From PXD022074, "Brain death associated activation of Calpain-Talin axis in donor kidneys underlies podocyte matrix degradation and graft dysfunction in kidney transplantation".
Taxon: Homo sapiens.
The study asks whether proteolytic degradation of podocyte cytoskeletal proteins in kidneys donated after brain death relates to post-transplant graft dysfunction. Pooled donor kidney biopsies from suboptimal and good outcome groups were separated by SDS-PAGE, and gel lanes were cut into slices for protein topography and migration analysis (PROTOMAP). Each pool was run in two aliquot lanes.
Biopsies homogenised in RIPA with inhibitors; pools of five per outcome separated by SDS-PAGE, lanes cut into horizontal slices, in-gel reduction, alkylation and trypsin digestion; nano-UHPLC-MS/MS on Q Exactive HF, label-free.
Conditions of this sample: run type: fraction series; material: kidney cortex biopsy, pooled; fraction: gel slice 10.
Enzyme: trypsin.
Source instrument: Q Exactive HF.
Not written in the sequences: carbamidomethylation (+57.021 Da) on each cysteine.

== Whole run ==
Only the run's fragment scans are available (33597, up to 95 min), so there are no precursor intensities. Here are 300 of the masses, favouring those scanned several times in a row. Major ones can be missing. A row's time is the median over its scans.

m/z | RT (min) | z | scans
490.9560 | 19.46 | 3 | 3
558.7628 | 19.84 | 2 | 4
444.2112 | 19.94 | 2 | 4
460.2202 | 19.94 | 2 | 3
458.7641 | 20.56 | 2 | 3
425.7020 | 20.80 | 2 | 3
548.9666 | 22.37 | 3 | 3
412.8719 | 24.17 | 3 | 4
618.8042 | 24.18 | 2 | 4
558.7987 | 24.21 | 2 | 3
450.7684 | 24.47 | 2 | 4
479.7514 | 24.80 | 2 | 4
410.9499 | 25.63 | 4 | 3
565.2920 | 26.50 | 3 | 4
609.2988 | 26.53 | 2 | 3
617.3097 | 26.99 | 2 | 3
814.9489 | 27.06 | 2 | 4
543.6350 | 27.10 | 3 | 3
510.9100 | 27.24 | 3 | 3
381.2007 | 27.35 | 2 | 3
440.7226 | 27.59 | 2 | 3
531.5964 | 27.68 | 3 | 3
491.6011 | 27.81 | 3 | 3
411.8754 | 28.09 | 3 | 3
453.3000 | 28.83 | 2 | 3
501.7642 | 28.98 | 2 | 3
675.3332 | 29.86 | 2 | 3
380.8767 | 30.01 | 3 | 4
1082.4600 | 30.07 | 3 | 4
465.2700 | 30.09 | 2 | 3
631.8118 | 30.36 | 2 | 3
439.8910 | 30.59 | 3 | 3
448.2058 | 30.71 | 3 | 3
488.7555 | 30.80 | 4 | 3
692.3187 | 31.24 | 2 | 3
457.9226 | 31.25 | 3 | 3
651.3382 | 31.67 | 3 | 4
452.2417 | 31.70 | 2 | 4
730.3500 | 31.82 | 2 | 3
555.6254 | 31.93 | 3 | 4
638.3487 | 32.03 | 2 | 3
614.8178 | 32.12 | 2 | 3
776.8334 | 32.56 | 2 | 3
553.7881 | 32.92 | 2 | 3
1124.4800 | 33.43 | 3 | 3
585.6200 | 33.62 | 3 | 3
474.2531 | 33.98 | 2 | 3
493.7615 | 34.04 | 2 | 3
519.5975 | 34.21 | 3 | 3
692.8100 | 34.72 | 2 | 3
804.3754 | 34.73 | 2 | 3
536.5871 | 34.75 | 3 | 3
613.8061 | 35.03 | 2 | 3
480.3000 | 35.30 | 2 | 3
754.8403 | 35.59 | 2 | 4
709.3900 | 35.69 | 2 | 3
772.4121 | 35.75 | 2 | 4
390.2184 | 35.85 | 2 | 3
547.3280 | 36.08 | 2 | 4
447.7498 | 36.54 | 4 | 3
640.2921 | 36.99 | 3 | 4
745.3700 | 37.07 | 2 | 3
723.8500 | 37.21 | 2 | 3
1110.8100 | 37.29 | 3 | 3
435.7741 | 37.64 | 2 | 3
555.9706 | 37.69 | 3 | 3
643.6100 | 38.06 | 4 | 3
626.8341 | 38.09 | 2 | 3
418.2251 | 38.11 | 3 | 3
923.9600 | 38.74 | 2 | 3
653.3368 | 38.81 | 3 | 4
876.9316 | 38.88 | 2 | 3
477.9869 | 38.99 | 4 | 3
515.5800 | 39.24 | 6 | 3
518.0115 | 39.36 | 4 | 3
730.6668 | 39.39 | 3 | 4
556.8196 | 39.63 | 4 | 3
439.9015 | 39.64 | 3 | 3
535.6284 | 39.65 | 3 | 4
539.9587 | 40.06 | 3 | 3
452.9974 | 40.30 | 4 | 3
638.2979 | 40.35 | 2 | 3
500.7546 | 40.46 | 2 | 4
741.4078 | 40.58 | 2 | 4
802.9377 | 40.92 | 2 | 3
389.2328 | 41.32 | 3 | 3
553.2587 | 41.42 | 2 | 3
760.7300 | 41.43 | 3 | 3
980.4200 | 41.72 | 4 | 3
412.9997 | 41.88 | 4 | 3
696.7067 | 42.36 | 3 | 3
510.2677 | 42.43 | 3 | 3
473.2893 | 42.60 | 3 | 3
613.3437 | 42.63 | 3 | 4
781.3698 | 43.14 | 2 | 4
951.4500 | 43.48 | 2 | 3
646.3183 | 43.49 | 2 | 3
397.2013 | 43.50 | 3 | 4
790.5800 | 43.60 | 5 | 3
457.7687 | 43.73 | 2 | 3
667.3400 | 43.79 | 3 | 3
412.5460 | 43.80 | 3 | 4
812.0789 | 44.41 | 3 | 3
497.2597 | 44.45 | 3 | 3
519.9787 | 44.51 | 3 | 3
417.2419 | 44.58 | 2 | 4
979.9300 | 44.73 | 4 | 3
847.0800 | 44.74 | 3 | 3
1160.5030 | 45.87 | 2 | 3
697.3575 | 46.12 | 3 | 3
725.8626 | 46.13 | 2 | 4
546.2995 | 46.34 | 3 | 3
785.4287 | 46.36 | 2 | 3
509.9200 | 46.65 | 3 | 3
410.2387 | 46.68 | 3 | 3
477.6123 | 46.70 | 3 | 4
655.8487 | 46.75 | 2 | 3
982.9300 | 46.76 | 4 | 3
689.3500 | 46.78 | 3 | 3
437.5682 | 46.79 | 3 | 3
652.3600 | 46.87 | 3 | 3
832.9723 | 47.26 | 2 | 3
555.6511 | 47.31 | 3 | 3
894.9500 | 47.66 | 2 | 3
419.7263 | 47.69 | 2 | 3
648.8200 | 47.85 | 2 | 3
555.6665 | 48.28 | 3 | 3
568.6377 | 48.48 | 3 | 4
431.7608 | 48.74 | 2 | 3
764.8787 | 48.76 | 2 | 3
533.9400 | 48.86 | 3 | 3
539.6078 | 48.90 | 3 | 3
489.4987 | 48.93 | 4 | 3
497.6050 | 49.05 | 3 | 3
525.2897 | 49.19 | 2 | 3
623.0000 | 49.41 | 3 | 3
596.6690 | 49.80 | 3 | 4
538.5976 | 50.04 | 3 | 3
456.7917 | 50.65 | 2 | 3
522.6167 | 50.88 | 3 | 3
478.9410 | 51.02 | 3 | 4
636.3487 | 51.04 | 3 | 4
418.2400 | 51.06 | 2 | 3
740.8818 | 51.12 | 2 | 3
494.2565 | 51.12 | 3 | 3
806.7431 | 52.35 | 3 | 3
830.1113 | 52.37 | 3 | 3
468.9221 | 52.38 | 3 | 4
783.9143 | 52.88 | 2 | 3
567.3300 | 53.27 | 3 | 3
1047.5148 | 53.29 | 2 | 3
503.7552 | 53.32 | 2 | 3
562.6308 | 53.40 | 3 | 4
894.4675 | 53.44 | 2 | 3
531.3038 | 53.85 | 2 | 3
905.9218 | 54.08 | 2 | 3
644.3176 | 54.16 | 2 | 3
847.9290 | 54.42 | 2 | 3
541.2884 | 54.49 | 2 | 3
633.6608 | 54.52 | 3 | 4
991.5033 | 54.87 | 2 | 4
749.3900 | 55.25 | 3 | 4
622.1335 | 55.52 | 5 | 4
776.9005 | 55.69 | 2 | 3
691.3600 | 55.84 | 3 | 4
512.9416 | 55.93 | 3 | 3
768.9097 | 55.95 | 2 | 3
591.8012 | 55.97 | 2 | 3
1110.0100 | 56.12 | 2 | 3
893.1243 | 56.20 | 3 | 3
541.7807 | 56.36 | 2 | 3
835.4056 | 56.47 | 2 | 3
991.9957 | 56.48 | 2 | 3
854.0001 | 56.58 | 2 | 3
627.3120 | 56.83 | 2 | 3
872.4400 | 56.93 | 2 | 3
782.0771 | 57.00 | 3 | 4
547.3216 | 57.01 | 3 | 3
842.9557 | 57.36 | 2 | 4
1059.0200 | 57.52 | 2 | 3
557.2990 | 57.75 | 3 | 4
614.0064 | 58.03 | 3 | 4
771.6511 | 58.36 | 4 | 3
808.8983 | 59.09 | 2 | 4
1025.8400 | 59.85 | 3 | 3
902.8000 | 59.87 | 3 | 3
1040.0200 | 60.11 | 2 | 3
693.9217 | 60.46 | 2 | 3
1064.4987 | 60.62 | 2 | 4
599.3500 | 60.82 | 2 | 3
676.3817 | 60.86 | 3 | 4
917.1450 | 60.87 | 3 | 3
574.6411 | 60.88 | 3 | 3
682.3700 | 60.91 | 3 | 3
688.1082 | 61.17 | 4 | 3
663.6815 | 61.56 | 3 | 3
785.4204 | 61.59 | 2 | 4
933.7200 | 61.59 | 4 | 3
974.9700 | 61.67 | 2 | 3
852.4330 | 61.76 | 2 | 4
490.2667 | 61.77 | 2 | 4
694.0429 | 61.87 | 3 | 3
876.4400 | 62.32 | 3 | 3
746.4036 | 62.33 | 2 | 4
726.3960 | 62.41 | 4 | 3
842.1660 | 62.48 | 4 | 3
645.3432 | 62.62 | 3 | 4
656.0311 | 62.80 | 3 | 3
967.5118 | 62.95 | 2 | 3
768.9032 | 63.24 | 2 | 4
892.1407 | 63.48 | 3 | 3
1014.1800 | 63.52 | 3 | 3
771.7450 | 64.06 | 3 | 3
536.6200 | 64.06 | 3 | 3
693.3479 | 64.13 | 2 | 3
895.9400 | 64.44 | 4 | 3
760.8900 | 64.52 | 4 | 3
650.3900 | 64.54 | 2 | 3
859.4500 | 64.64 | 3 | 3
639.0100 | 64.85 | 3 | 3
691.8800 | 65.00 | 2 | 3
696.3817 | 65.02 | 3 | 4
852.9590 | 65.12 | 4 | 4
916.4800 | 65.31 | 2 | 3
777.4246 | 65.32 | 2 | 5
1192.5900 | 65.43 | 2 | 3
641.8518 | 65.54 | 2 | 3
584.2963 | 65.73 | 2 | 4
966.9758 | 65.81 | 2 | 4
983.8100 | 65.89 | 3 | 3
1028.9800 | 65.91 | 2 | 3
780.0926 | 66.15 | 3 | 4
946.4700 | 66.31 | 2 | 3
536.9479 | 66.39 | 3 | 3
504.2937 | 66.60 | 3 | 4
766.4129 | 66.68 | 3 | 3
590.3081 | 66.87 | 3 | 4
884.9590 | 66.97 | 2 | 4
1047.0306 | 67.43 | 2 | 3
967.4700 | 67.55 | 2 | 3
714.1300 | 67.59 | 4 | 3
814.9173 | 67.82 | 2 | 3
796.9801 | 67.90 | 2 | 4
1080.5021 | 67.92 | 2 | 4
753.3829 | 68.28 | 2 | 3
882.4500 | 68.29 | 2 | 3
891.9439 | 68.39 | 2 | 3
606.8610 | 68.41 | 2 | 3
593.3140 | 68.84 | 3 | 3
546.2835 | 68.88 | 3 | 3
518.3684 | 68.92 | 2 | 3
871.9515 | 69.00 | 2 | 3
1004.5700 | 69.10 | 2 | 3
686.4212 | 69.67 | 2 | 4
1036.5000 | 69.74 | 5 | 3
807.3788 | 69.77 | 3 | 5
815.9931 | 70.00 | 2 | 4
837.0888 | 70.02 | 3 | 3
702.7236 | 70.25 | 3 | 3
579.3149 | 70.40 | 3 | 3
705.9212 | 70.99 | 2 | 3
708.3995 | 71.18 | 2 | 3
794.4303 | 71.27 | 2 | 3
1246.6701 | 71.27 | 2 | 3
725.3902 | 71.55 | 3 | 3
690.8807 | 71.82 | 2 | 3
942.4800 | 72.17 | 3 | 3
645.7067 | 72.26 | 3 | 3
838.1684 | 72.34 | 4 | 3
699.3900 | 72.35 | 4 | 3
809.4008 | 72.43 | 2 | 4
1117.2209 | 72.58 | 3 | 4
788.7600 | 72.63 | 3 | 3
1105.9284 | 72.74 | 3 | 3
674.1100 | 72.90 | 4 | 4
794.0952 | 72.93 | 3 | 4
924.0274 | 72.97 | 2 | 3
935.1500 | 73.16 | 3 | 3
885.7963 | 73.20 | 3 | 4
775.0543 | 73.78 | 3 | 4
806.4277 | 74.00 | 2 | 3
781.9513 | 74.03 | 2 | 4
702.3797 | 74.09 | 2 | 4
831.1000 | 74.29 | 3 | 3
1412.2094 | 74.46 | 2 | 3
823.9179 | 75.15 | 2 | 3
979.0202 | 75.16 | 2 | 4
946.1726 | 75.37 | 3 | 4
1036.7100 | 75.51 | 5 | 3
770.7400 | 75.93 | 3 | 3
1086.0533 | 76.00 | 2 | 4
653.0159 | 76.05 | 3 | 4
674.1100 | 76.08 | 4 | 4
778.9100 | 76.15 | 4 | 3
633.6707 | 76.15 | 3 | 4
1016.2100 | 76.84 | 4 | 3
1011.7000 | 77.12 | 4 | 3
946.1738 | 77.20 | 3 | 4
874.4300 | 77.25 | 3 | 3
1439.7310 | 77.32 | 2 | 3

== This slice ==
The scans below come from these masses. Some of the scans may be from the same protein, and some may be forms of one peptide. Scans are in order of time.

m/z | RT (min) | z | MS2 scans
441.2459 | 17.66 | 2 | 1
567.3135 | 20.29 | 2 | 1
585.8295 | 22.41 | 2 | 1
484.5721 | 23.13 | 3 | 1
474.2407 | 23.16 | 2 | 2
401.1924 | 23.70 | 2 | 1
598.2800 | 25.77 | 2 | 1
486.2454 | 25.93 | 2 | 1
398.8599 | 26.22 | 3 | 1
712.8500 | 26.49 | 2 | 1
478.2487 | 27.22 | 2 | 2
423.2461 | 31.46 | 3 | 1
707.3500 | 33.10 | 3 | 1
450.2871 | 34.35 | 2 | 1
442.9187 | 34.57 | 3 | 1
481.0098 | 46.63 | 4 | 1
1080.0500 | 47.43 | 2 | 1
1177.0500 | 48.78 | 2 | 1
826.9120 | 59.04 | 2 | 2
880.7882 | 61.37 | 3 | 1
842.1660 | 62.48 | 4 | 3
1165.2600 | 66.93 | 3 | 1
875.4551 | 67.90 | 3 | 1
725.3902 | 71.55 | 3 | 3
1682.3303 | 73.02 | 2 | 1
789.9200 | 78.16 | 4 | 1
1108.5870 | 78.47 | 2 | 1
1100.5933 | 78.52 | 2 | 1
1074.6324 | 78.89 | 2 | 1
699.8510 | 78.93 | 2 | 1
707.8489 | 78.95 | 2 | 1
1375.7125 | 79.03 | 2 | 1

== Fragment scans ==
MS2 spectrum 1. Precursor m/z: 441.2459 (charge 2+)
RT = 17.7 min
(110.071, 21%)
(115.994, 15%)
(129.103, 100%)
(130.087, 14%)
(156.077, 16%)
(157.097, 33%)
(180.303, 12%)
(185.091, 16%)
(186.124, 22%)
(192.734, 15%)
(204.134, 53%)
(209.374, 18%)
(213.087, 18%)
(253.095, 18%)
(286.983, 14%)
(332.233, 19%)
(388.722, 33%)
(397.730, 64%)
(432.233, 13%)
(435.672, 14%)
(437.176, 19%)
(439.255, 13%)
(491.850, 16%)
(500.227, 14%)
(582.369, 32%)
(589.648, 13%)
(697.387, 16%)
Matched peaks: 129.103: y1-H2O; 397.730: y7++; 204.134: y2; 388.722: y7-H2O++; 157.097: a2; 582.369: y5; 186.124: y2-H2O; 110.071: immonium H; 437.176: b4; 332.233: y3; 213.087: int(PD); 697.387: y6; 185.091: b2; 130.087: y1-NH3; 432.233: p-H2O++
Likeliest peptide: SPDHIKGK, 99%
Source protein: DBIRD complex subunit ZNF326 (ZNF326, Q5BKZ1)

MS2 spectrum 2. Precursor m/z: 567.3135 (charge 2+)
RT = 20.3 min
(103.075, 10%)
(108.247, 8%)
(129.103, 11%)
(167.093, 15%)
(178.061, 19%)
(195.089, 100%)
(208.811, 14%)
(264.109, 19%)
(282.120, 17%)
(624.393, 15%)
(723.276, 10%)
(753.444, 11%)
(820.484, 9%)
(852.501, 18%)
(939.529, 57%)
Matched peaks: 195.089: b2; 939.529: y8; 264.109: b3-H2O; 852.501: y7; 282.120: b3; 167.093: a2; 624.393: y5; 753.444: y6; 129.103: y1-H2O
Likeliest peptide: GHSVEHALRK, 90%
Source protein: Heat shock 70 kDa protein 12A (HSPA12A, O43301)

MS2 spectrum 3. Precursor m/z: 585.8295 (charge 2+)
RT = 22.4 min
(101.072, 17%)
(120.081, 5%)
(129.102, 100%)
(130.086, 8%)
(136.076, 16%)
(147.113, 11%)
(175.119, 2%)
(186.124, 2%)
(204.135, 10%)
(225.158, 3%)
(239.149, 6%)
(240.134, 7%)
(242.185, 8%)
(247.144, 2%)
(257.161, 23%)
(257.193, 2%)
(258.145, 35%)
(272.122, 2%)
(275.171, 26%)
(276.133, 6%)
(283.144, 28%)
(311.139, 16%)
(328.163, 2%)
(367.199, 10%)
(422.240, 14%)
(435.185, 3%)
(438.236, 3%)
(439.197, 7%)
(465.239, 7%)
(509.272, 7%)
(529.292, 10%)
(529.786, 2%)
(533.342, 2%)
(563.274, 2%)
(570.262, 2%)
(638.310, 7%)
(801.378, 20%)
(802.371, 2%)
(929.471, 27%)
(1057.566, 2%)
Matched peaks: 129.102: y1-H2O; 929.471: y8; 801.378: y7; 136.076: immonium Y; 147.113: y1; 204.135: y2; 529.292: y9++; 367.199: y3; 242.185: b2; 130.086: y1-NH3; 465.239: y8++; 509.272: y5; 638.310: y6; 435.185: int(YEAA); 225.158: b2-NH3; 438.236: y4; 186.124: y2-H2O; 272.122: int(EAA); 1057.566: y9; 533.342: b4
Likeliest peptide: LKKYEAAYGK, 99%
Source protein: Trifunctional enzyme subunit alpha, mitochondrial (HADHA, P40939)

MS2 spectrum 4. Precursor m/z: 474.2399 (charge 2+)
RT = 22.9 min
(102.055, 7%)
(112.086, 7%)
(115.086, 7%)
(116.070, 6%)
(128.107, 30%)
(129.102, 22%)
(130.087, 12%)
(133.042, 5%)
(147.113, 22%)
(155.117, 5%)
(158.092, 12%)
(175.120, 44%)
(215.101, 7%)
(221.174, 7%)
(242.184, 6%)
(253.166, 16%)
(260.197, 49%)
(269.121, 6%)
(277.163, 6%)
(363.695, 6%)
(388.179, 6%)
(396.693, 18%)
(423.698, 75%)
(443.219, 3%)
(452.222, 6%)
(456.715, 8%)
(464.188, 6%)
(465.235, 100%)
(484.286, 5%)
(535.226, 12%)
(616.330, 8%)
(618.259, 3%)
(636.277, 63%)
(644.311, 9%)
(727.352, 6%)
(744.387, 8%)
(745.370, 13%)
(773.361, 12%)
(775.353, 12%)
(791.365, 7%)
Matched peaks: 465.235: p-H2O++; 636.277: y5; 175.120: y1; 128.107: a1; 396.693: y6++; 535.226: y4; 773.361: b6; 158.092: y1-NH3; 775.353: y6-NH3; 644.311: b5; 112.086: immonium R-NH3; 102.055: immonium E; 464.188: y3; 388.179: y6-NH3++; 484.286: b4; 133.042: immonium C(cam); 618.259: y5-H2O
Likeliest peptide: (ac)-LRTACER, 80%
Source protein: Heat shock 70 kDa protein 1A (HSPA1A, P0DMV8) (or a close relative), if the peptide is right

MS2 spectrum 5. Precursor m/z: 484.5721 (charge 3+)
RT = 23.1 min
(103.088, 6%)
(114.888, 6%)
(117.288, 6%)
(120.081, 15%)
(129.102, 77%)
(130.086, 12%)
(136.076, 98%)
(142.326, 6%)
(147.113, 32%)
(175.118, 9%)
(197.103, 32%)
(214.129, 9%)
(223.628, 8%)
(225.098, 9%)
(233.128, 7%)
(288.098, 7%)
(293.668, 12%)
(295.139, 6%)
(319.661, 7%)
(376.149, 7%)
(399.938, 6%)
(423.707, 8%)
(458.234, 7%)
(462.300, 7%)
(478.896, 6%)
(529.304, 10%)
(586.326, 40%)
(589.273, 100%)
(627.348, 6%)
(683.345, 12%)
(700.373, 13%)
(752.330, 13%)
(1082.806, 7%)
Matched peaks: 589.273: b5; 136.076: immonium Y; 129.102: y1-H2O; 586.326: y5; 197.103: b2-NH3; 147.113: y1; 700.373: y6; 752.330: b6; 293.668: y5++; 683.345: y6-NH3; 130.086: y1-NH3; 529.304: y4; 214.129: b2; 423.707: y7-NH3++; 376.149: int(PYD); 478.896: p-NH3+++; 295.139: b5++
Likeliest peptide: GRPYDYNGPREK, 99%
Source protein: Protein disulfide-isomerase A4 (PDIA4, P13667)

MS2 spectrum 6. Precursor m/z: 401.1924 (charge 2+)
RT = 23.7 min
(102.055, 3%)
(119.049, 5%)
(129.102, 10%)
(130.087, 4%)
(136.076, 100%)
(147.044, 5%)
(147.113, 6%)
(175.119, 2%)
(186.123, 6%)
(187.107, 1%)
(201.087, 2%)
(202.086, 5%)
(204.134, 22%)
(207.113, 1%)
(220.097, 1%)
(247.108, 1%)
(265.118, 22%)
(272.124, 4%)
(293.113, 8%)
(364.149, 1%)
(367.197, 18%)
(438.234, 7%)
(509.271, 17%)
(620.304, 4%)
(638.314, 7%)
Relative to scan 3, the neutral mass is about 369.27 Da lighter. Shared peaks include scan 3's y1, y2, y3, y4, y5 and y6.
Matched peaks: 136.076: immonium Y; 265.118: a2; 204.134: y2; 367.197: y3; 509.271: y5; 129.102: y1-H2O; 293.113: b2; 638.314: y6; 438.234: y4; 147.113: y1; 186.123: y2-H2O; 272.124: int(EAA); 620.304: y6-H2O; 130.087: y1-NH3; 102.055: immonium E; 201.087: int(EA); 364.149: b3; 187.107: y2-NH3
Likeliest peptide: YEAAYGK, 99%
Source protein: Trifunctional enzyme subunit alpha, mitochondrial (HADHA, P40939)

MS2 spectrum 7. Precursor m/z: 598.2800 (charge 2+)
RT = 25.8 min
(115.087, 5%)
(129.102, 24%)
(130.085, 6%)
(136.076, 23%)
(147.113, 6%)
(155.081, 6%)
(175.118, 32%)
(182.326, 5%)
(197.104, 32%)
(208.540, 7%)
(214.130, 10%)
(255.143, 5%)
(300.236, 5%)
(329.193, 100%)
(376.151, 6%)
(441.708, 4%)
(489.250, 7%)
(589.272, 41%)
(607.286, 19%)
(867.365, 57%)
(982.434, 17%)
Matched peaks: 329.193: y3; 867.365: b7; 589.272: b5; 197.104: b2-NH3; 175.118: y1; 136.076: immonium Y; 607.286: y5; 982.434: y8; 214.130: b2; 376.151: int(PYD); 155.081: int(GP); 255.143: y2-NH3
Likeliest peptide: GRPYDYN(deam)GPR, 80%
Source protein: Protein disulfide-isomerase A4 (PDIA4, P13667), if the peptide is right

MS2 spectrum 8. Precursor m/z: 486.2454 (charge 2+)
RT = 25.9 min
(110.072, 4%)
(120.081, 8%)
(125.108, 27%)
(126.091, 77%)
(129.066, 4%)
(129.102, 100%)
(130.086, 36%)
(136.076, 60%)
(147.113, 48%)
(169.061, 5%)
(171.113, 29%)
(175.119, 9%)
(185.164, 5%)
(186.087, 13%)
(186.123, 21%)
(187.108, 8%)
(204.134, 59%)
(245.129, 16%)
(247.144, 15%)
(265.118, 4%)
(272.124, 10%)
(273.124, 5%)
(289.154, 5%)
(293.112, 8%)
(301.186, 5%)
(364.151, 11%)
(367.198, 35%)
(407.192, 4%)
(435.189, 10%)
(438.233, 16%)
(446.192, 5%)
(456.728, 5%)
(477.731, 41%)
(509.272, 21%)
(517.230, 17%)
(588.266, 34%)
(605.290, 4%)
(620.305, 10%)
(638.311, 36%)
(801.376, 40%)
Relative to scan 6, this peptide measures about 170.11 Da heavier. Recurring here: that scan's y1, y2, y3, y4, y5 and y6.
Matched peaks: 129.102: y1-H2O; 136.076: immonium Y; 204.134: y2; 147.113: y1; 477.731: p-NH3++; 801.376: y7; 130.086: y1-NH3; 638.311: y6; 367.198: y3; 588.266: b5-NH3; 171.113: b1; 186.123: y2-H2O; 509.272: y5; 517.230: b4-NH3; 438.233: y4; 364.151: int(YEA); 272.124: int(EAA); 620.305: y6-H2O; 435.189: int(YEAA); 187.108: y2-NH3; 293.112: int(YE); 446.192: b3-NH3; 605.290: b5; 265.118: int(YE-CO)
Likeliest peptide: (ac)-KYEAAYGK, 90%
Source protein: Trifunctional enzyme subunit alpha, mitochondrial (HADHA, P40939)

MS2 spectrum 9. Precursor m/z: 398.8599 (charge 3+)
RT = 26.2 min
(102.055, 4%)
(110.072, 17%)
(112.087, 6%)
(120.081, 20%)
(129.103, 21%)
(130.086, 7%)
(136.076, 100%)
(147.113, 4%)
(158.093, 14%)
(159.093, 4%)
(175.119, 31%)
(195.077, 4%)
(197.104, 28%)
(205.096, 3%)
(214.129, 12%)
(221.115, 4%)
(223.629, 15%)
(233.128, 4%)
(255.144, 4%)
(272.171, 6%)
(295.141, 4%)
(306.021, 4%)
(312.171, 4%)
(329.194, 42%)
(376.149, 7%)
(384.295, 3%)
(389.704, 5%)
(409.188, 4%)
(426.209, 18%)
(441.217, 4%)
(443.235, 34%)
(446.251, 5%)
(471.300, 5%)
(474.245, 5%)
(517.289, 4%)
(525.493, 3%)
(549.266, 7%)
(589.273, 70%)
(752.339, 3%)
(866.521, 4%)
Against scan 5, this peptide measures about 257.14 Da lighter. Recurring here: that scan's b2, b5, b5++ and b6. Shifted by that mass: that scan's y4 to 272.171 (y2 here), y5 to 329.194 (y3 here), y6 to 443.235 (y4 here).
Matched peaks: 136.076: immonium Y; 589.273: b5; 329.194: y3; 443.235: y4; 175.119: y1; 197.104: b2-NH3; 426.209: y4-NH3; 158.093: y1-NH3; 214.129: b2; 376.149: int(PYD); 272.171: y2; 112.087: immonium R-NH3; 474.245: b4; 446.251: a4; 312.171: y3-NH3; 255.144: y2-NH3; 295.141: b5++; 752.339: b6
Likeliest peptide: GRPYDYNGPR, 99%
Source protein: Protein disulfide-isomerase A4 (PDIA4, P13667)

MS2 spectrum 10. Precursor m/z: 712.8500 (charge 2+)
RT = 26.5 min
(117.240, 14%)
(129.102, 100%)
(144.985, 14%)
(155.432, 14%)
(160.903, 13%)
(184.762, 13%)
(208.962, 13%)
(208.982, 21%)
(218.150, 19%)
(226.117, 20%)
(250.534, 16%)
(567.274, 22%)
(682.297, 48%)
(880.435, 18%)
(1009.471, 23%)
Matched peaks: 129.102: y1-H2O; 682.297: y6; 1009.471: y9; 567.274: y5; 218.150: y2; 880.435: y8
Likeliest peptide: TDKAEVVN(deam)GYEAK, 90%
Source protein: Ankyrin repeat domain-containing protein 13A (ANKRD13A, Q8IZ07)

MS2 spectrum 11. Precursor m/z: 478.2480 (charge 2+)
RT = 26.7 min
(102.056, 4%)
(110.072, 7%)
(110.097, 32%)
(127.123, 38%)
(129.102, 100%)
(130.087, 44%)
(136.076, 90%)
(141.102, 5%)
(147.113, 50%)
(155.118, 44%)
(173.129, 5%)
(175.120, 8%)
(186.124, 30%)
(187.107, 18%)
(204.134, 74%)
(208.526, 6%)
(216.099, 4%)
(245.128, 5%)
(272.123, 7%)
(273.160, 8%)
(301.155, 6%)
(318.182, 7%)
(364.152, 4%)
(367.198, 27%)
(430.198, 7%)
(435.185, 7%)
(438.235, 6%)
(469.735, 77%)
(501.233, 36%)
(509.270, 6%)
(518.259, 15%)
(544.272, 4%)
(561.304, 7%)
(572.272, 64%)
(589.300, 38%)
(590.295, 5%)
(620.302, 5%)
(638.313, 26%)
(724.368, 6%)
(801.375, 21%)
Compared with scan 8, this peptide measures about 15.99 Da lighter. The peaks in common include scan 8's y1, y2, y3, y4, y5, y6 and y7. Shifted by that mass: scan 8's b1 to 155.118, b5 to 589.300.
Matched peaks: 129.102: y1-H2O; 136.076: immonium Y; 469.735: p-NH3++; 204.134: y2; 572.272: b5-NH3; 147.113: y1; 130.087: y1-NH3; 155.118: b1; 589.300: b5; 127.123: a1; 501.233: b4-NH3; 186.124: y2-H2O; 367.198: y3; 638.313: y6; 801.375: y7; 187.107: y2-NH3; 518.259: b4; 430.198: b3-NH3; 318.182: b2; 272.123: int(EAA); 435.185: int(YEAA); 561.304: a5; 509.270: y5; 438.235: y4; 301.155: b2-NH3; 620.302: y6-H2O; 102.056: immonium E; 364.152: int(YEA)
Likeliest peptide: (+26)-KYEAAYGK, 90%
Source protein: Trifunctional enzyme subunit alpha, mitochondrial (HADHA, P40939)

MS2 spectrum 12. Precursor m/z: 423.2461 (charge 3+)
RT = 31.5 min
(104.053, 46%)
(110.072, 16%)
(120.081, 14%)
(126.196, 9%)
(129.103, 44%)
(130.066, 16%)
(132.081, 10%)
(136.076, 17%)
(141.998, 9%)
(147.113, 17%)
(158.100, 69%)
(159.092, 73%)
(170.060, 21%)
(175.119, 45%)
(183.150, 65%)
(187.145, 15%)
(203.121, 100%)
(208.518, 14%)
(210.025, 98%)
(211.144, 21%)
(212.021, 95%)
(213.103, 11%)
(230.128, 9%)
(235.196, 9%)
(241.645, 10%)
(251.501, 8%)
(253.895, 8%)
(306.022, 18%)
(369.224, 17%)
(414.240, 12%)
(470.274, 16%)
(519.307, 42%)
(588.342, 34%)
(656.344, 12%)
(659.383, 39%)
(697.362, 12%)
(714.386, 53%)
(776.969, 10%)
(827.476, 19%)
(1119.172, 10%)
Matched peaks: -
Likeliest peptide: none found

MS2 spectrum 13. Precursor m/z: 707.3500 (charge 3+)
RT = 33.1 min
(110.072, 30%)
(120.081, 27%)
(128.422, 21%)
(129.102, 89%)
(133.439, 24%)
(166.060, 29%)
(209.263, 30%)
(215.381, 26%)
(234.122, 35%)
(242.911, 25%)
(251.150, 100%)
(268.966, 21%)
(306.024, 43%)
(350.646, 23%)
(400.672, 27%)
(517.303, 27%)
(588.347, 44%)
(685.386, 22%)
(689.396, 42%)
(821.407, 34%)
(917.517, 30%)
Matched peaks: 251.150: b2; 129.102: y1-H2O; 588.347: y6; 689.396: y7; 821.407: b8-H2O; 110.072: immonium H; 917.517: y9; 517.303: y5
Likeliest peptide: LHTTGDLTM(ox)DTDLTAANGKK isolated at M+1, 90%
Source protein: Heat shock 70 kDa protein 12A (HSPA12A, O43301)

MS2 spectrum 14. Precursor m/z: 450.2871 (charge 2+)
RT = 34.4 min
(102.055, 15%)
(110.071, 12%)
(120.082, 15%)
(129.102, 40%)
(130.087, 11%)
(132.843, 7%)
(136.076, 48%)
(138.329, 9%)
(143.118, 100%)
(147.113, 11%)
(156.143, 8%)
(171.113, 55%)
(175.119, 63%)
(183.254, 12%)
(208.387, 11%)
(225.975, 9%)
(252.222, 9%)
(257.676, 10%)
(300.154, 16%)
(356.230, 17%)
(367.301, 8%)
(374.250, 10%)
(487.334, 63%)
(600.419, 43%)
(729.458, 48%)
Matched peaks: 143.118: a2; 175.119: y1; 487.334: y4; 171.113: b2; 729.458: y6; 600.419: y5; 356.230: y6-H2O++; 300.154: b3; 102.055: immonium E; 374.250: y3
Likeliest peptide: GLEILAKR, 99%
Source protein: NEDD8 ultimate buster 1 (NUB1, Q9Y5A7)

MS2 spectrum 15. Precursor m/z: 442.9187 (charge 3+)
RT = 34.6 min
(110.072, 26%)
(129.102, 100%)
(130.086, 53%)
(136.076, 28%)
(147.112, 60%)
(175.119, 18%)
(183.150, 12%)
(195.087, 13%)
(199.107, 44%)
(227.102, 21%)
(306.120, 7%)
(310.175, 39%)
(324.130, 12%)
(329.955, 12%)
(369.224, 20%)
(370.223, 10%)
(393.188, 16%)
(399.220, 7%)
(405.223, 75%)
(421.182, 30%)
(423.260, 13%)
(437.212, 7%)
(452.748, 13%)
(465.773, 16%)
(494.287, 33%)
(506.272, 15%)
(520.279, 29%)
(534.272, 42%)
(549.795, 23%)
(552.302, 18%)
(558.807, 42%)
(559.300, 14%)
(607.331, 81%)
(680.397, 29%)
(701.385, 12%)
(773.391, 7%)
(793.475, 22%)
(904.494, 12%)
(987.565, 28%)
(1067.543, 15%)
Matched peaks: 129.102: y1-H2O; 607.331: y10++; 405.223: y10+++; 147.112: y1; 130.086: y1-NH3; 199.107: int(PE-CO); 558.807: y9++; 534.272: b5; 310.175: y2; 494.287: y8++; 421.182: int(PEGH); 680.397: y5; 136.076: immonium Y; 987.565: y8; 110.072: immonium H; 549.795: y9-H2O++; 793.475: y6; 227.102: int(PE); 552.302: y4; 465.773: y7++; 506.272: a5; 452.748: b8++; 423.260: y3; 195.087: int(GH); 904.494: b8; 183.150: a2; 324.130: int(EGH); 437.212: int(EGHL); 306.120: int(EGH-H2O)
Likeliest peptide: LPEGHLKELYK, 99%
Source protein: Heat shock 70 kDa protein 12A (HSPA12A, O43301)

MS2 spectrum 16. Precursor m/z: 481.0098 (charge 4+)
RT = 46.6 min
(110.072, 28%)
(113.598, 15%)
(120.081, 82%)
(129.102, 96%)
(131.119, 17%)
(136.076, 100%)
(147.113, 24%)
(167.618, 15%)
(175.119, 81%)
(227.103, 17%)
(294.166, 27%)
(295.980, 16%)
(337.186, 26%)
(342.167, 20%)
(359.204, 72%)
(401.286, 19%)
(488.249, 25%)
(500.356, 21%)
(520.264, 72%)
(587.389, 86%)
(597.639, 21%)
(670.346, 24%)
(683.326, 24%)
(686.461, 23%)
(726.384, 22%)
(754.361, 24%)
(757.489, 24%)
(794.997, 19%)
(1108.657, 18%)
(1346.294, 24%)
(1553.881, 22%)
Matched peaks: -
Likeliest peptide: unidentified
Some peaks fit a peptide that may have been co-isolated: RHPEYAVSVLLR/3 at m/z 480.61, with 175.119: y1; 294.166: b2; 401.286: y3; 500.356: y4; 520.264: b4; 587.389: y5; 683.326: b5; 686.461: y6; 754.361: b6; 757.489: y7

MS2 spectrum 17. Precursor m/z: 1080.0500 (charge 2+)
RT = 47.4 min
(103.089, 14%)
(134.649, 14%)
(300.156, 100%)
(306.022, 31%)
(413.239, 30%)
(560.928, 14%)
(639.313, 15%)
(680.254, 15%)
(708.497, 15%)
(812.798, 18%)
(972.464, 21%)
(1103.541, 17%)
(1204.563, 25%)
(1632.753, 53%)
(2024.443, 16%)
Matched peaks: 300.156: b3; 1632.753: y15; 413.239: b4; 1204.563: y10; 972.464: y8; 1103.541: y9
Likeliest peptide: GEILIGGQSVTMGYYKNEAK isolated at M+1, 90%
Source protein: Fatty acid CoA ligase Acsl3 (ACSL3, O95573)

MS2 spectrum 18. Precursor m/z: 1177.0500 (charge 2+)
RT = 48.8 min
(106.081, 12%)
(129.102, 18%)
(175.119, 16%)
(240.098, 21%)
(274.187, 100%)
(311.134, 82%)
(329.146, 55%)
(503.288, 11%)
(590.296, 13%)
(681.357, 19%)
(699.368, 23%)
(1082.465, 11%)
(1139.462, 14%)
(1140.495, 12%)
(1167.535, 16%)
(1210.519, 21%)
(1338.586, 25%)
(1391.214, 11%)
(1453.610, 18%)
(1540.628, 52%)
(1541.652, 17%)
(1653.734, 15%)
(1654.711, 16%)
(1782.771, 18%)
Matched peaks: 274.187: y2; 311.134: b3-H2O; 329.146: b3; 1540.628: y14; 1338.586: y12; 699.368: b6; 240.098: b2-H2O; 1210.519: y11; 681.357: b6-H2O; 1782.771: y16; 1453.610: y13; 1167.535: p-H2O++; 175.119: y1; 1653.734: y15; 590.296: y5; 1082.465: y9
Likeliest peptide: EQALKELSDQAGSEFENSDVR isolated at M+1, 99%
Source protein: Heat shock 70 kDa protein 12A (HSPA12A, O43301)

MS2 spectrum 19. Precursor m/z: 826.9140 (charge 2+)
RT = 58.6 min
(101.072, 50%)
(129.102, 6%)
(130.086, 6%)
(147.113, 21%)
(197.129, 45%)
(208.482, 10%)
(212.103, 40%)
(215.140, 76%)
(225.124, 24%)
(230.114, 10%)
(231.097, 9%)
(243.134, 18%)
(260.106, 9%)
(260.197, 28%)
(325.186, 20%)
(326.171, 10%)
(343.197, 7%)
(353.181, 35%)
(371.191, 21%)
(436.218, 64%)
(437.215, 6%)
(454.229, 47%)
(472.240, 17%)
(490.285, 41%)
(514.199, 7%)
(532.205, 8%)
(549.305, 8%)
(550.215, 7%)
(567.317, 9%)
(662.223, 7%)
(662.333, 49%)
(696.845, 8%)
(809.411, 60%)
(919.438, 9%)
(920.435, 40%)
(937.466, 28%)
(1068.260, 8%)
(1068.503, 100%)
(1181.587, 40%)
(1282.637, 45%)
Matched peaks: 1068.503: y9; 215.140: a2; 809.411: y7; 101.072: immonium Q; 662.333: y6; 454.229: b4-H2O; 1282.637: y11; 490.285: y4; 920.435: y8-NH3; 212.103: int(QT-H2O); 1181.587: y10; 353.181: b3-H2O; 937.466: y8; 260.197: y2; 225.124: b2-H2O; 147.113: y1; 371.191: b3; 243.134: b2; 472.240: b4; 230.114: int(QT); 567.317: b5-H2O; 260.106: int(MQ); 231.097: int(TE); 696.845: y12-H2O++; 343.197: a3; 130.086: y1-NH3; 129.102: y1-H2O
Likeliest peptide: EIQTLMQFGDTEIK, 99%
Source protein: Heat shock 70 kDa protein 12A (HSPA12A, O43301)

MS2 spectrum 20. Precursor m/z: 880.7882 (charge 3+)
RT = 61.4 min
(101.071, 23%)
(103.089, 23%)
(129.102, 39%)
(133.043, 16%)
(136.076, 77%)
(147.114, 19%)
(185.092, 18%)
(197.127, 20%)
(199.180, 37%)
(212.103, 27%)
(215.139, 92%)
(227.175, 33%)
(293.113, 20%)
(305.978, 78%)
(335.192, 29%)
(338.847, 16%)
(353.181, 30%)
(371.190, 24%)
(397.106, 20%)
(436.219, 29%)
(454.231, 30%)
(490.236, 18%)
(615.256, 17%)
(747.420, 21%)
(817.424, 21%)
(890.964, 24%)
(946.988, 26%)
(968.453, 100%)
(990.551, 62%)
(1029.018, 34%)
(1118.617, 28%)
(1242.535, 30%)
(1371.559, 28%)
Matched peaks: 215.139: a2; 990.551: y10; 129.102: y1-H2O; 353.181: b3-H2O; 454.231: b4-H2O; 335.192: y3; 1118.617: y11; 371.190: b3; 890.964: y17++; 101.071: immonium Q; 817.424: y16++; 747.420: y7; 147.114: y1
Likeliest peptide: EIQTLM(ox)QFGDTEIKATAIDIATSK, 90%
Source protein: Heat shock 70 kDa protein 12A (HSPA12A, O43301)

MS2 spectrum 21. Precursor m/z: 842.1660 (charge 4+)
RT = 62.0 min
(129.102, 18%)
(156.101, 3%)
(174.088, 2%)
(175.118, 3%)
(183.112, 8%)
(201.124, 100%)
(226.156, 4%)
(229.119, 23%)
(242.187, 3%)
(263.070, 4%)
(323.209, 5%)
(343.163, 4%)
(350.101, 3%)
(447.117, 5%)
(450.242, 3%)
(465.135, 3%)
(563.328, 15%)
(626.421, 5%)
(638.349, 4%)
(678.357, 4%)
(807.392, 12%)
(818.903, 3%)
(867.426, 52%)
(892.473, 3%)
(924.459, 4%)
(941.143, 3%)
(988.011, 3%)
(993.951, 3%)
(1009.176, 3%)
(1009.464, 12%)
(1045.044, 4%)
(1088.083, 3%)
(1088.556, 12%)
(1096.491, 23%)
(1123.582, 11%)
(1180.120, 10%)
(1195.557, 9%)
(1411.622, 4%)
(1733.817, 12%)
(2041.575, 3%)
Matched peaks: 201.124: a2; 867.426: y15++; 1096.491: y9; 229.119: b2; 563.328: y4; 1733.817: y15; 807.392: y6; 1009.464: y8; 1123.582: y20++; 1180.120: y21++; 1195.557: y10; 323.209: int(PPK); 678.357: y5; 263.070: int(DM(ox)); 343.163: b3; 226.156: int(PK); 638.349: int(PPKSEV); 1411.622: y12; 1088.083: y19++; 350.101: int(SDM(ox)); 818.903: y14++; 941.143: y25+++; 242.187: int(LK); 175.118: y1; 988.011: y17++; 450.242: y3
Likeliest peptide: DLNSDM(ox)DSILASLKLPPKSEVSSDEDIQFR, 99%
Source protein: Trifunctional enzyme subunit alpha, mitochondrial (HADHA, P40939)

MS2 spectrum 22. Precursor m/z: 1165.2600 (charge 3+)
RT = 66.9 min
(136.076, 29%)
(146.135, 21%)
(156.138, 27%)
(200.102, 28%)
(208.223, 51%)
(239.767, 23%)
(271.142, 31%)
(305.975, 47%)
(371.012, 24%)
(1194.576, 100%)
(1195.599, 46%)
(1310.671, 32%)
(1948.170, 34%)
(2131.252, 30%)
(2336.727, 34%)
Matched peaks: 1194.576: y10; 271.142: b3; 136.076: immonium Y; 200.102: b2
Likeliest peptide: QAAYQAGLASPENSEQLIIALEPEAASIYCRK isolated at M+2, 55%
Source protein: Heat shock 70 kDa protein 12A (HSPA12A, O43301), if the peptide is right

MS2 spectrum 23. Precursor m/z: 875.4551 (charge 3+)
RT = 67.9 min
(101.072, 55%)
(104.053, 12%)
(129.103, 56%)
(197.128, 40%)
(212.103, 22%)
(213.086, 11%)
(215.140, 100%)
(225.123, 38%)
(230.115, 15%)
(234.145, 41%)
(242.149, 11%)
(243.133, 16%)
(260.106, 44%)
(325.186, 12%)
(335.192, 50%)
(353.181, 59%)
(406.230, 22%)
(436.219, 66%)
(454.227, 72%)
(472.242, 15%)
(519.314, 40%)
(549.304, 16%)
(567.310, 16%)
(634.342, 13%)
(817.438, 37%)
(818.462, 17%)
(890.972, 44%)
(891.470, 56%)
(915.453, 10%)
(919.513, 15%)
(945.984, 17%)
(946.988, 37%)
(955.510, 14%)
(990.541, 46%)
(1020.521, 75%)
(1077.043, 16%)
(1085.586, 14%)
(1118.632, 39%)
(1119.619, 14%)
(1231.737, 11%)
Compared with scan 20, the neutral mass is about 16.00 Da lighter. Shared peaks include scan 20's y3, y10, y11, y16++ and y17++.
Matched peaks: 215.140: a2; 1020.521: y19++; 454.227: b4-H2O; 353.181: b3-H2O; 891.470: y17++ isotope; 129.103: y1-H2O; 101.072: immonium Q; 335.192: y3; 990.541: y10; 890.972: y17++; 260.106: int(MQ); 234.145: y2; 519.314: y5; 1118.632: y11; 225.123: b2-H2O; 817.438: y16++; 212.103: int(QT-H2O); 406.230: y4; 818.462: y8; 945.984: y18-H2O++; 567.310: b5-H2O; 243.133: b2; 472.242: b4; 919.513: y9; 230.115: int(QT); 634.342: y6; 104.053: immonium M; 1231.737: y12; 242.149: int(IQ)
Likeliest peptide: EIQTLMQFGDTEIKATAIDIATSK, 99%
Source protein: Heat shock 70 kDa protein 12A (HSPA12A, O43301)

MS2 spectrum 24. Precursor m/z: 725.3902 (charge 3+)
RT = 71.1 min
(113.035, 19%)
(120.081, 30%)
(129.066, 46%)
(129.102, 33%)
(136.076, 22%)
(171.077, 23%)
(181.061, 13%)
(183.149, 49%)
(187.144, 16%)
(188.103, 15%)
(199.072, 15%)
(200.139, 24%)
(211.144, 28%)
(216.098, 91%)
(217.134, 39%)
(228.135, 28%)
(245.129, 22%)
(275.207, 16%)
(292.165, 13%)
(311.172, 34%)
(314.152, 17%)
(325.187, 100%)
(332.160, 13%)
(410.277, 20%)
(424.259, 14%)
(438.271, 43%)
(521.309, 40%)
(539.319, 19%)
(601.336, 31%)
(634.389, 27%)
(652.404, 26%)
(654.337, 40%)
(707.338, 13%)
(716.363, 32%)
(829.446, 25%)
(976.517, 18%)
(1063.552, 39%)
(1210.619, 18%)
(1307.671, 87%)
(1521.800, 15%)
Matched peaks: 325.187: int(NPL); 216.098: b2; 1307.671: y10; 183.149: int(PL-CO); 438.271: y3; 654.337: y10++; 1063.552: y8; 217.134: int(PF-CO); 129.102: y1-H2O; 716.363: y5; 601.336: y4; 120.081: immonium F; 228.135: int(LN); 211.144: int(PL); 652.404: int(PLNITL); 829.446: y6; 200.139: int(LN-CO); 136.076: immonium Y; 245.129: int(PF); 539.319: int(PLNIT); 1210.619: y9; 976.517: y7; 314.152: int(PFS-H2O); 275.207: y2; 188.103: a2; 1521.800: y12; 199.072: b2-NH3; 332.160: int(PFS); 292.165: int(YK); 707.338: int(PFSFID)
Likeliest peptide: TNPLNITLPFSFIDYYKK, 99%
Source protein: Heat shock 70 kDa protein 12A (HSPA12A, O43301)

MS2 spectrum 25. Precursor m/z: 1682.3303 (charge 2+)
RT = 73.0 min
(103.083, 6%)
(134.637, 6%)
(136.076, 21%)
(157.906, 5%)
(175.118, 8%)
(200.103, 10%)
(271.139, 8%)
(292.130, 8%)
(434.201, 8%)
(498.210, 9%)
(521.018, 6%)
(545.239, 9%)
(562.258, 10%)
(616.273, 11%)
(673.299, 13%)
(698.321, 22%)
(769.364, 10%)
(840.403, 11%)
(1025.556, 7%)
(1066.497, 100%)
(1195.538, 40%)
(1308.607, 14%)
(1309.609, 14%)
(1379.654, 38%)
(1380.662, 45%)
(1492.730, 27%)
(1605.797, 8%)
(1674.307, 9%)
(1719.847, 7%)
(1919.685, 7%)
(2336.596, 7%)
Matched peaks: 1066.497: y9; 1380.662: y12 isotope; 1195.538: y10; 1379.654: y12; 1492.730: y13; 698.321: y5; 136.076: immonium Y; 1309.609: y11 isotope; 1308.607: y11; 673.299: b7-NH3; 840.403: y7; 616.273: b6-NH3; 200.103: b2; 769.364: y6; 562.258: b5; 545.239: b5-NH3; 498.210: y3; 1605.797: y14; 271.139: b3; 434.201: b4; 292.130: int(YQ); 175.118: y1
Likeliest peptide: QAAYQAGLASPENSEQLIIALEPEAASIYCR, 90%
Source protein: Heat shock 70 kDa protein 12A (HSPA12A, O43301)

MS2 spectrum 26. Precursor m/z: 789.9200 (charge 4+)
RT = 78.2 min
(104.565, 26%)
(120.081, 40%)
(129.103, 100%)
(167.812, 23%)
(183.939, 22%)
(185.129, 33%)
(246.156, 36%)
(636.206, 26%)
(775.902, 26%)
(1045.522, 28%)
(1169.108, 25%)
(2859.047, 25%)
Matched peaks: -
Likeliest peptide: no reliable match

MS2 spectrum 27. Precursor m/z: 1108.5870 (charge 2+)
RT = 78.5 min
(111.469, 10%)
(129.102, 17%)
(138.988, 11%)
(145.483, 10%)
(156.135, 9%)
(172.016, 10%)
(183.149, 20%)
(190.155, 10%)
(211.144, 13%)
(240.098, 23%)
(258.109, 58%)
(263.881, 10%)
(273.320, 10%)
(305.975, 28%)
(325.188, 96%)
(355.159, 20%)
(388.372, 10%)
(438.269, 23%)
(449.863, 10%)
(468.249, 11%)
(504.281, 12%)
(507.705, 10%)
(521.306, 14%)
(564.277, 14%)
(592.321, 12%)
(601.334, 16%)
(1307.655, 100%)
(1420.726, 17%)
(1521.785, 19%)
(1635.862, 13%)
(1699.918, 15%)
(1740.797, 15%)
Matched peaks: 1307.655: y10; 325.188: int(NPL); 258.109: b2; 438.269: y3; 240.098: b2-H2O; 355.159: b3; 183.149: int(PL-CO); 1521.785: y12; 129.102: y1-H2O; 1420.726: y11; 601.334: y4; 564.277: b5-H2O; 211.144: int(PL); 468.249: b4
Likeliest peptide: (ac)-TNPLNITLPFSFIDYYKK, 40%
Source protein: Heat shock 70 kDa protein 12A (HSPA12A, O43301), if the peptide is right

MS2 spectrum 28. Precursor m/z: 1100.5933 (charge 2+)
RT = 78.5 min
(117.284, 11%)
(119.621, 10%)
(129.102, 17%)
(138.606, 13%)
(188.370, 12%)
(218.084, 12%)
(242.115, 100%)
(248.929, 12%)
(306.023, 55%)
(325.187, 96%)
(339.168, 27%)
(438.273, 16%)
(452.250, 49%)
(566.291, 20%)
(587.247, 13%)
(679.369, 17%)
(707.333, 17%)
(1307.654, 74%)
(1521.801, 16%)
Matched peaks: 242.115: b2; 325.187: int(NPL); 1307.654: y10; 452.250: b4; 339.168: b3; 566.291: b5; 129.102: y1-H2O; 679.369: b6; 438.273: y3; 1521.801: y12
Likeliest peptide: (+26)-TNPLNITLPFSFIDYYKK, 40%
Source protein: Heat shock 70 kDa protein 12A (HSPA12A, O43301), if the peptide is right

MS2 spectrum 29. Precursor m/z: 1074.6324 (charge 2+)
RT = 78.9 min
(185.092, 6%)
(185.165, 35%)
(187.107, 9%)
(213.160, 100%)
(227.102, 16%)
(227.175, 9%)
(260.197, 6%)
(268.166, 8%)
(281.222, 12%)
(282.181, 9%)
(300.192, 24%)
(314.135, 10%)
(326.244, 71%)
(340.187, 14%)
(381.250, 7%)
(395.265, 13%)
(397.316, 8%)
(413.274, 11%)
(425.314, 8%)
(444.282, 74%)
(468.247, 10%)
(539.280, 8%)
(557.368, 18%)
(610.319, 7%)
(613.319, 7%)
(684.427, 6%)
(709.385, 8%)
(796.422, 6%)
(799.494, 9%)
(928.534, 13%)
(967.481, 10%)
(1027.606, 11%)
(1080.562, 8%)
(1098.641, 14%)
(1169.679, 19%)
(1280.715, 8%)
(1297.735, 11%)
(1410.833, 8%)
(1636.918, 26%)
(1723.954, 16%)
Matched peaks: 213.160: b2; 444.282: y4; 326.244: b3; 185.165: a2; 1636.918: y15; 300.192: int(LVS); 1169.679: y11; 557.368: y5; 227.102: int(PE); 1723.954: y16; 1098.641: y10; 340.187: int(PEL); 928.534: y8; 1297.735: y12; 413.274: int(LLVS); 1027.606: y9; 468.247: int(PELQ); 314.135: int(SPE); 227.175: int(LL); 187.107: int(VS); 282.181: int(LVS-H2O); 799.494: y7; 1410.833: y13; 425.314: b4; 539.280: int(PELQA); 397.316: a4; 1280.715: y12-NH3; 610.319: int(PELQAA); 185.092: int(SP); 260.197: y2
Likeliest peptide: VLLVSPELQAAVEEILPSLK, 99%
Source protein: Long-chain fatty acid transport protein 2 (SLC27A2, O14975)

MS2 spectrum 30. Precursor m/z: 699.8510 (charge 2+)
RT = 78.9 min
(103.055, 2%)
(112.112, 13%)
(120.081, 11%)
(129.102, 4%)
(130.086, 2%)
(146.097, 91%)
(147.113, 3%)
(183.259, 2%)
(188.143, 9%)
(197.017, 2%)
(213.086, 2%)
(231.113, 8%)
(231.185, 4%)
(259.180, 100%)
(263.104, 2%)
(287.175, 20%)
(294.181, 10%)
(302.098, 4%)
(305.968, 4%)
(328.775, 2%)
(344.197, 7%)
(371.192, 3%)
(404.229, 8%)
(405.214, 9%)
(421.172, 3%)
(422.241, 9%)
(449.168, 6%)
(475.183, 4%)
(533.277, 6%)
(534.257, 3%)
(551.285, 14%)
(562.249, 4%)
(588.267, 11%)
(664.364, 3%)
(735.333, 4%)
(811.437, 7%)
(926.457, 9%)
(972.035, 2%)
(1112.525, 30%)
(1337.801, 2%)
Matched peaks: 259.180: a2; 1112.525: y9; 287.175: b2; 551.285: y4; 112.112: a1; 588.267: b5; 120.081: immonium F; 294.181: y2; 926.457: y7; 405.214: y3-NH3; 422.241: y3; 404.229: y3-H2O; 344.197: b3; 811.437: y6; 533.277: y4-H2O; 449.168: int(FGED); 129.102: y1-H2O; 735.333: b6; 302.098: int(GED); 664.364: y5; 147.113: y1; 534.257: y4-NH3; 371.192: int(IEQ); 263.104: int(DF); 130.086: y1-NH3
Likeliest peptide: (+26)-IFGEDFIEQFK, 90%
Source protein: Heat shock 70 kDa protein 12A (HSPA12A, O43301)

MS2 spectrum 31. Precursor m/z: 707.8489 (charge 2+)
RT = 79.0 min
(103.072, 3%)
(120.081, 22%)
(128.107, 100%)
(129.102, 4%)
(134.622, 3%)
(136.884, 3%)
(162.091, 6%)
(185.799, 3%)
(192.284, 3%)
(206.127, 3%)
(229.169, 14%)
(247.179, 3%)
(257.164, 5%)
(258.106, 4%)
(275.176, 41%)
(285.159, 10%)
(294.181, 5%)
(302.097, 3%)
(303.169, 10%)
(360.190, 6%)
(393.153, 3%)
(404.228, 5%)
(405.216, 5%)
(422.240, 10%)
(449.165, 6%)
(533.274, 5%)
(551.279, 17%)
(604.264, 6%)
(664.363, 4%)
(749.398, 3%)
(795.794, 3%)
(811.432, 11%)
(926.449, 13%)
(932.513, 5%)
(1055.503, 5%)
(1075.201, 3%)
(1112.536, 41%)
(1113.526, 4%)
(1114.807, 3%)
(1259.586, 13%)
Relative to scan 30, the neutral mass is about 16.00 Da heavier. Recurring here: that scan's y2, y3, y4, y5, y6, y7 and y9. Shifted by that mass: that scan's b2 to 303.169, b3 to 360.190, b5 to 604.264.
Matched peaks: 128.107: a1; 1112.536: y9; 275.176: a2; 120.081: immonium F; 551.279: y4; 1259.586: y10; 926.449: y7; 811.432: y6; 285.159: b2-H2O; 303.169: b2; 422.240: y3; 360.190: b3; 604.264: b5; 449.165: int(FGED); 294.181: y2; 404.228: y3-H2O; 405.216: y3-NH3; 1055.503: y8; 533.274: y4-H2O; 664.363: y5; 129.102: y1-H2O; 258.106: int(EQ); 302.097: int(GED)
Likeliest peptide: (ac)-IFGEDFIEQFK, 85%
Source protein: Heat shock 70 kDa protein 12A (HSPA12A, O43301)

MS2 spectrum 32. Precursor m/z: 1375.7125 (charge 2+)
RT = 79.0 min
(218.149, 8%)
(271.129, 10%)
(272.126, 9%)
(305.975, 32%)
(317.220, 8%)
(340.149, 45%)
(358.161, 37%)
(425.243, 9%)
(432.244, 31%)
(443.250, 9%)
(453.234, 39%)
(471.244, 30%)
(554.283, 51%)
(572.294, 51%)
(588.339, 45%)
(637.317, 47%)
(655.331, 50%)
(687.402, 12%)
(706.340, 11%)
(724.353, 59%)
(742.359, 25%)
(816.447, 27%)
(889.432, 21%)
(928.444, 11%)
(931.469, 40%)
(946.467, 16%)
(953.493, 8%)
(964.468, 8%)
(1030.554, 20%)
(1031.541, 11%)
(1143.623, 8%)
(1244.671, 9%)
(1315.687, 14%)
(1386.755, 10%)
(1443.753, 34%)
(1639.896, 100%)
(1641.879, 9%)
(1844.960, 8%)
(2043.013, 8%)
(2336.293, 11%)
Matched peaks: 1639.896: y17; 572.294: b5; 554.283: b5-H2O; 655.331: b6-H2O; 588.339: y6; 340.149: b3-H2O; 931.469: y9; 453.234: b4-H2O; 358.161: b3; 1443.753: y15; 432.244: y4; 471.244: b4; 816.447: y8; 742.359: b7-H2O; 889.432: b8-H2O; 1030.554: y10; 946.467: b9-H2O; 1315.687: y13; 687.402: y7; 271.129: b2; 1386.755: y14; 443.250: a4; 272.126: int(GVD); 1244.671: y12; 1143.623: y11; 218.149: y2; 317.220: y3; 964.468: b9
Likeliest peptide: (ac)-LDSLTTSFGFPVGAATLVDEVGVDVAK, 90%
Source protein: Trifunctional enzyme subunit alpha, mitochondrial (HADHA, P40939)

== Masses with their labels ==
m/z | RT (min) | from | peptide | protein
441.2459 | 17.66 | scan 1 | SPDHIKGK | ZNF326
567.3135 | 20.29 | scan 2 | GHSVEHALRK | HSPA12A
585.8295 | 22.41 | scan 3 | LKKYEAAYGK | HADHA
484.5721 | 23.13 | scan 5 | GRPYDYNGPREK | PDIA4
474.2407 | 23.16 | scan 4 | (ac)-LRTACER (uncertain) | HSPA1A (or a close relative), if the peptide is right
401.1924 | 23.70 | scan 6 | YEAAYGK | HADHA
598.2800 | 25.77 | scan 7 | GRPYDYN(deam)GPR (uncertain) | PDIA4, if the peptide is right
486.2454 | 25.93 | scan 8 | (ac)-KYEAAYGK | HADHA
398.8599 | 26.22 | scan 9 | GRPYDYNGPR | PDIA4
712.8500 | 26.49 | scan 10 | TDKAEVVN(deam)GYEAK | ANKRD13A
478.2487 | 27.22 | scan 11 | (+26)-KYEAAYGK | HADHA
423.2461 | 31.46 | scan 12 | not assigned | -
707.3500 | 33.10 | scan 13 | LHTTGDLTM(ox)DTDLTAANGKK isolated at M+1 | HSPA12A
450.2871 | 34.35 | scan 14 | GLEILAKR | NUB1
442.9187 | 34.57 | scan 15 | LPEGHLKELYK | HSPA12A
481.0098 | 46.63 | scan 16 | not assigned | -
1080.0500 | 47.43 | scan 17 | GEILIGGQSVTMGYYKNEAK isolated at M+1 | ACSL3
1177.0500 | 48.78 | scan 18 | EQALKELSDQAGSEFENSDVR isolated at M+1 | HSPA12A
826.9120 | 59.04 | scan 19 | EIQTLMQFGDTEIK | HSPA12A
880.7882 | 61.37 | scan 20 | EIQTLM(ox)QFGDTEIKATAIDIATSK | HSPA12A
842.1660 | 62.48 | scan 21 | DLNSDM(ox)DSILASLKLPPKSEVSSDEDIQFR | HADHA
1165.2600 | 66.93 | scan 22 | QAAYQAGLASPENSEQLIIALEPEAASIYCRK isolated at M+2 (uncertain) | HSPA12A, if the peptide is right
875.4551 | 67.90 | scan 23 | EIQTLMQFGDTEIKATAIDIATSK | HSPA12A
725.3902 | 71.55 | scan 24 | TNPLNITLPFSFIDYYKK | HSPA12A
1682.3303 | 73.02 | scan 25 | QAAYQAGLASPENSEQLIIALEPEAASIYCR | HSPA12A
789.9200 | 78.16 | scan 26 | not assigned | -
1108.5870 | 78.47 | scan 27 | (ac)-TNPLNITLPFSFIDYYKK (only a guess) | HSPA12A, if the peptide is right
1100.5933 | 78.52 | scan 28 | (+26)-TNPLNITLPFSFIDYYKK (only a guess) | HSPA12A, if the peptide is right
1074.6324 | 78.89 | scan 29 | VLLVSPELQAAVEEILPSLK | SLC27A2
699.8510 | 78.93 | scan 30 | (+26)-IFGEDFIEQFK | HSPA12A
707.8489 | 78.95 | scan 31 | (ac)-IFGEDFIEQFK | HSPA12A
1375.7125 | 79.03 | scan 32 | (ac)-LDSLTTSFGFPVGAATLVDEVGVDVAK | HADHA

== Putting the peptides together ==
- Scans 2, 13, 15, 18, 19, 20, 23, 24, 25, 30 and 31: 9 peptides of Heat shock 70 kDa protein 12A (HSPA12A, O43301). These scans cover residues 143-162, 178-198, 217-247, 330-340, 362-372, 398-415, 418-427 and 641-664 of its 675 residues. Scans 22, 27 and 28 may belong here too.
- Scans 3, 6, 8, 11, 21 and 32: 5 peptides of Trifunctional enzyme subunit alpha, mitochondrial (HADHA, P40939). These scans cover residues 571-597, 647-676 and 733-742 of its 763 residues.
- Scans 5 and 9: 2 peptides of Protein disulfide-isomerase A4 (PDIA4, P13667). These scans cover residues 261-272 of its 645 residues. Scan 7 may belong here too.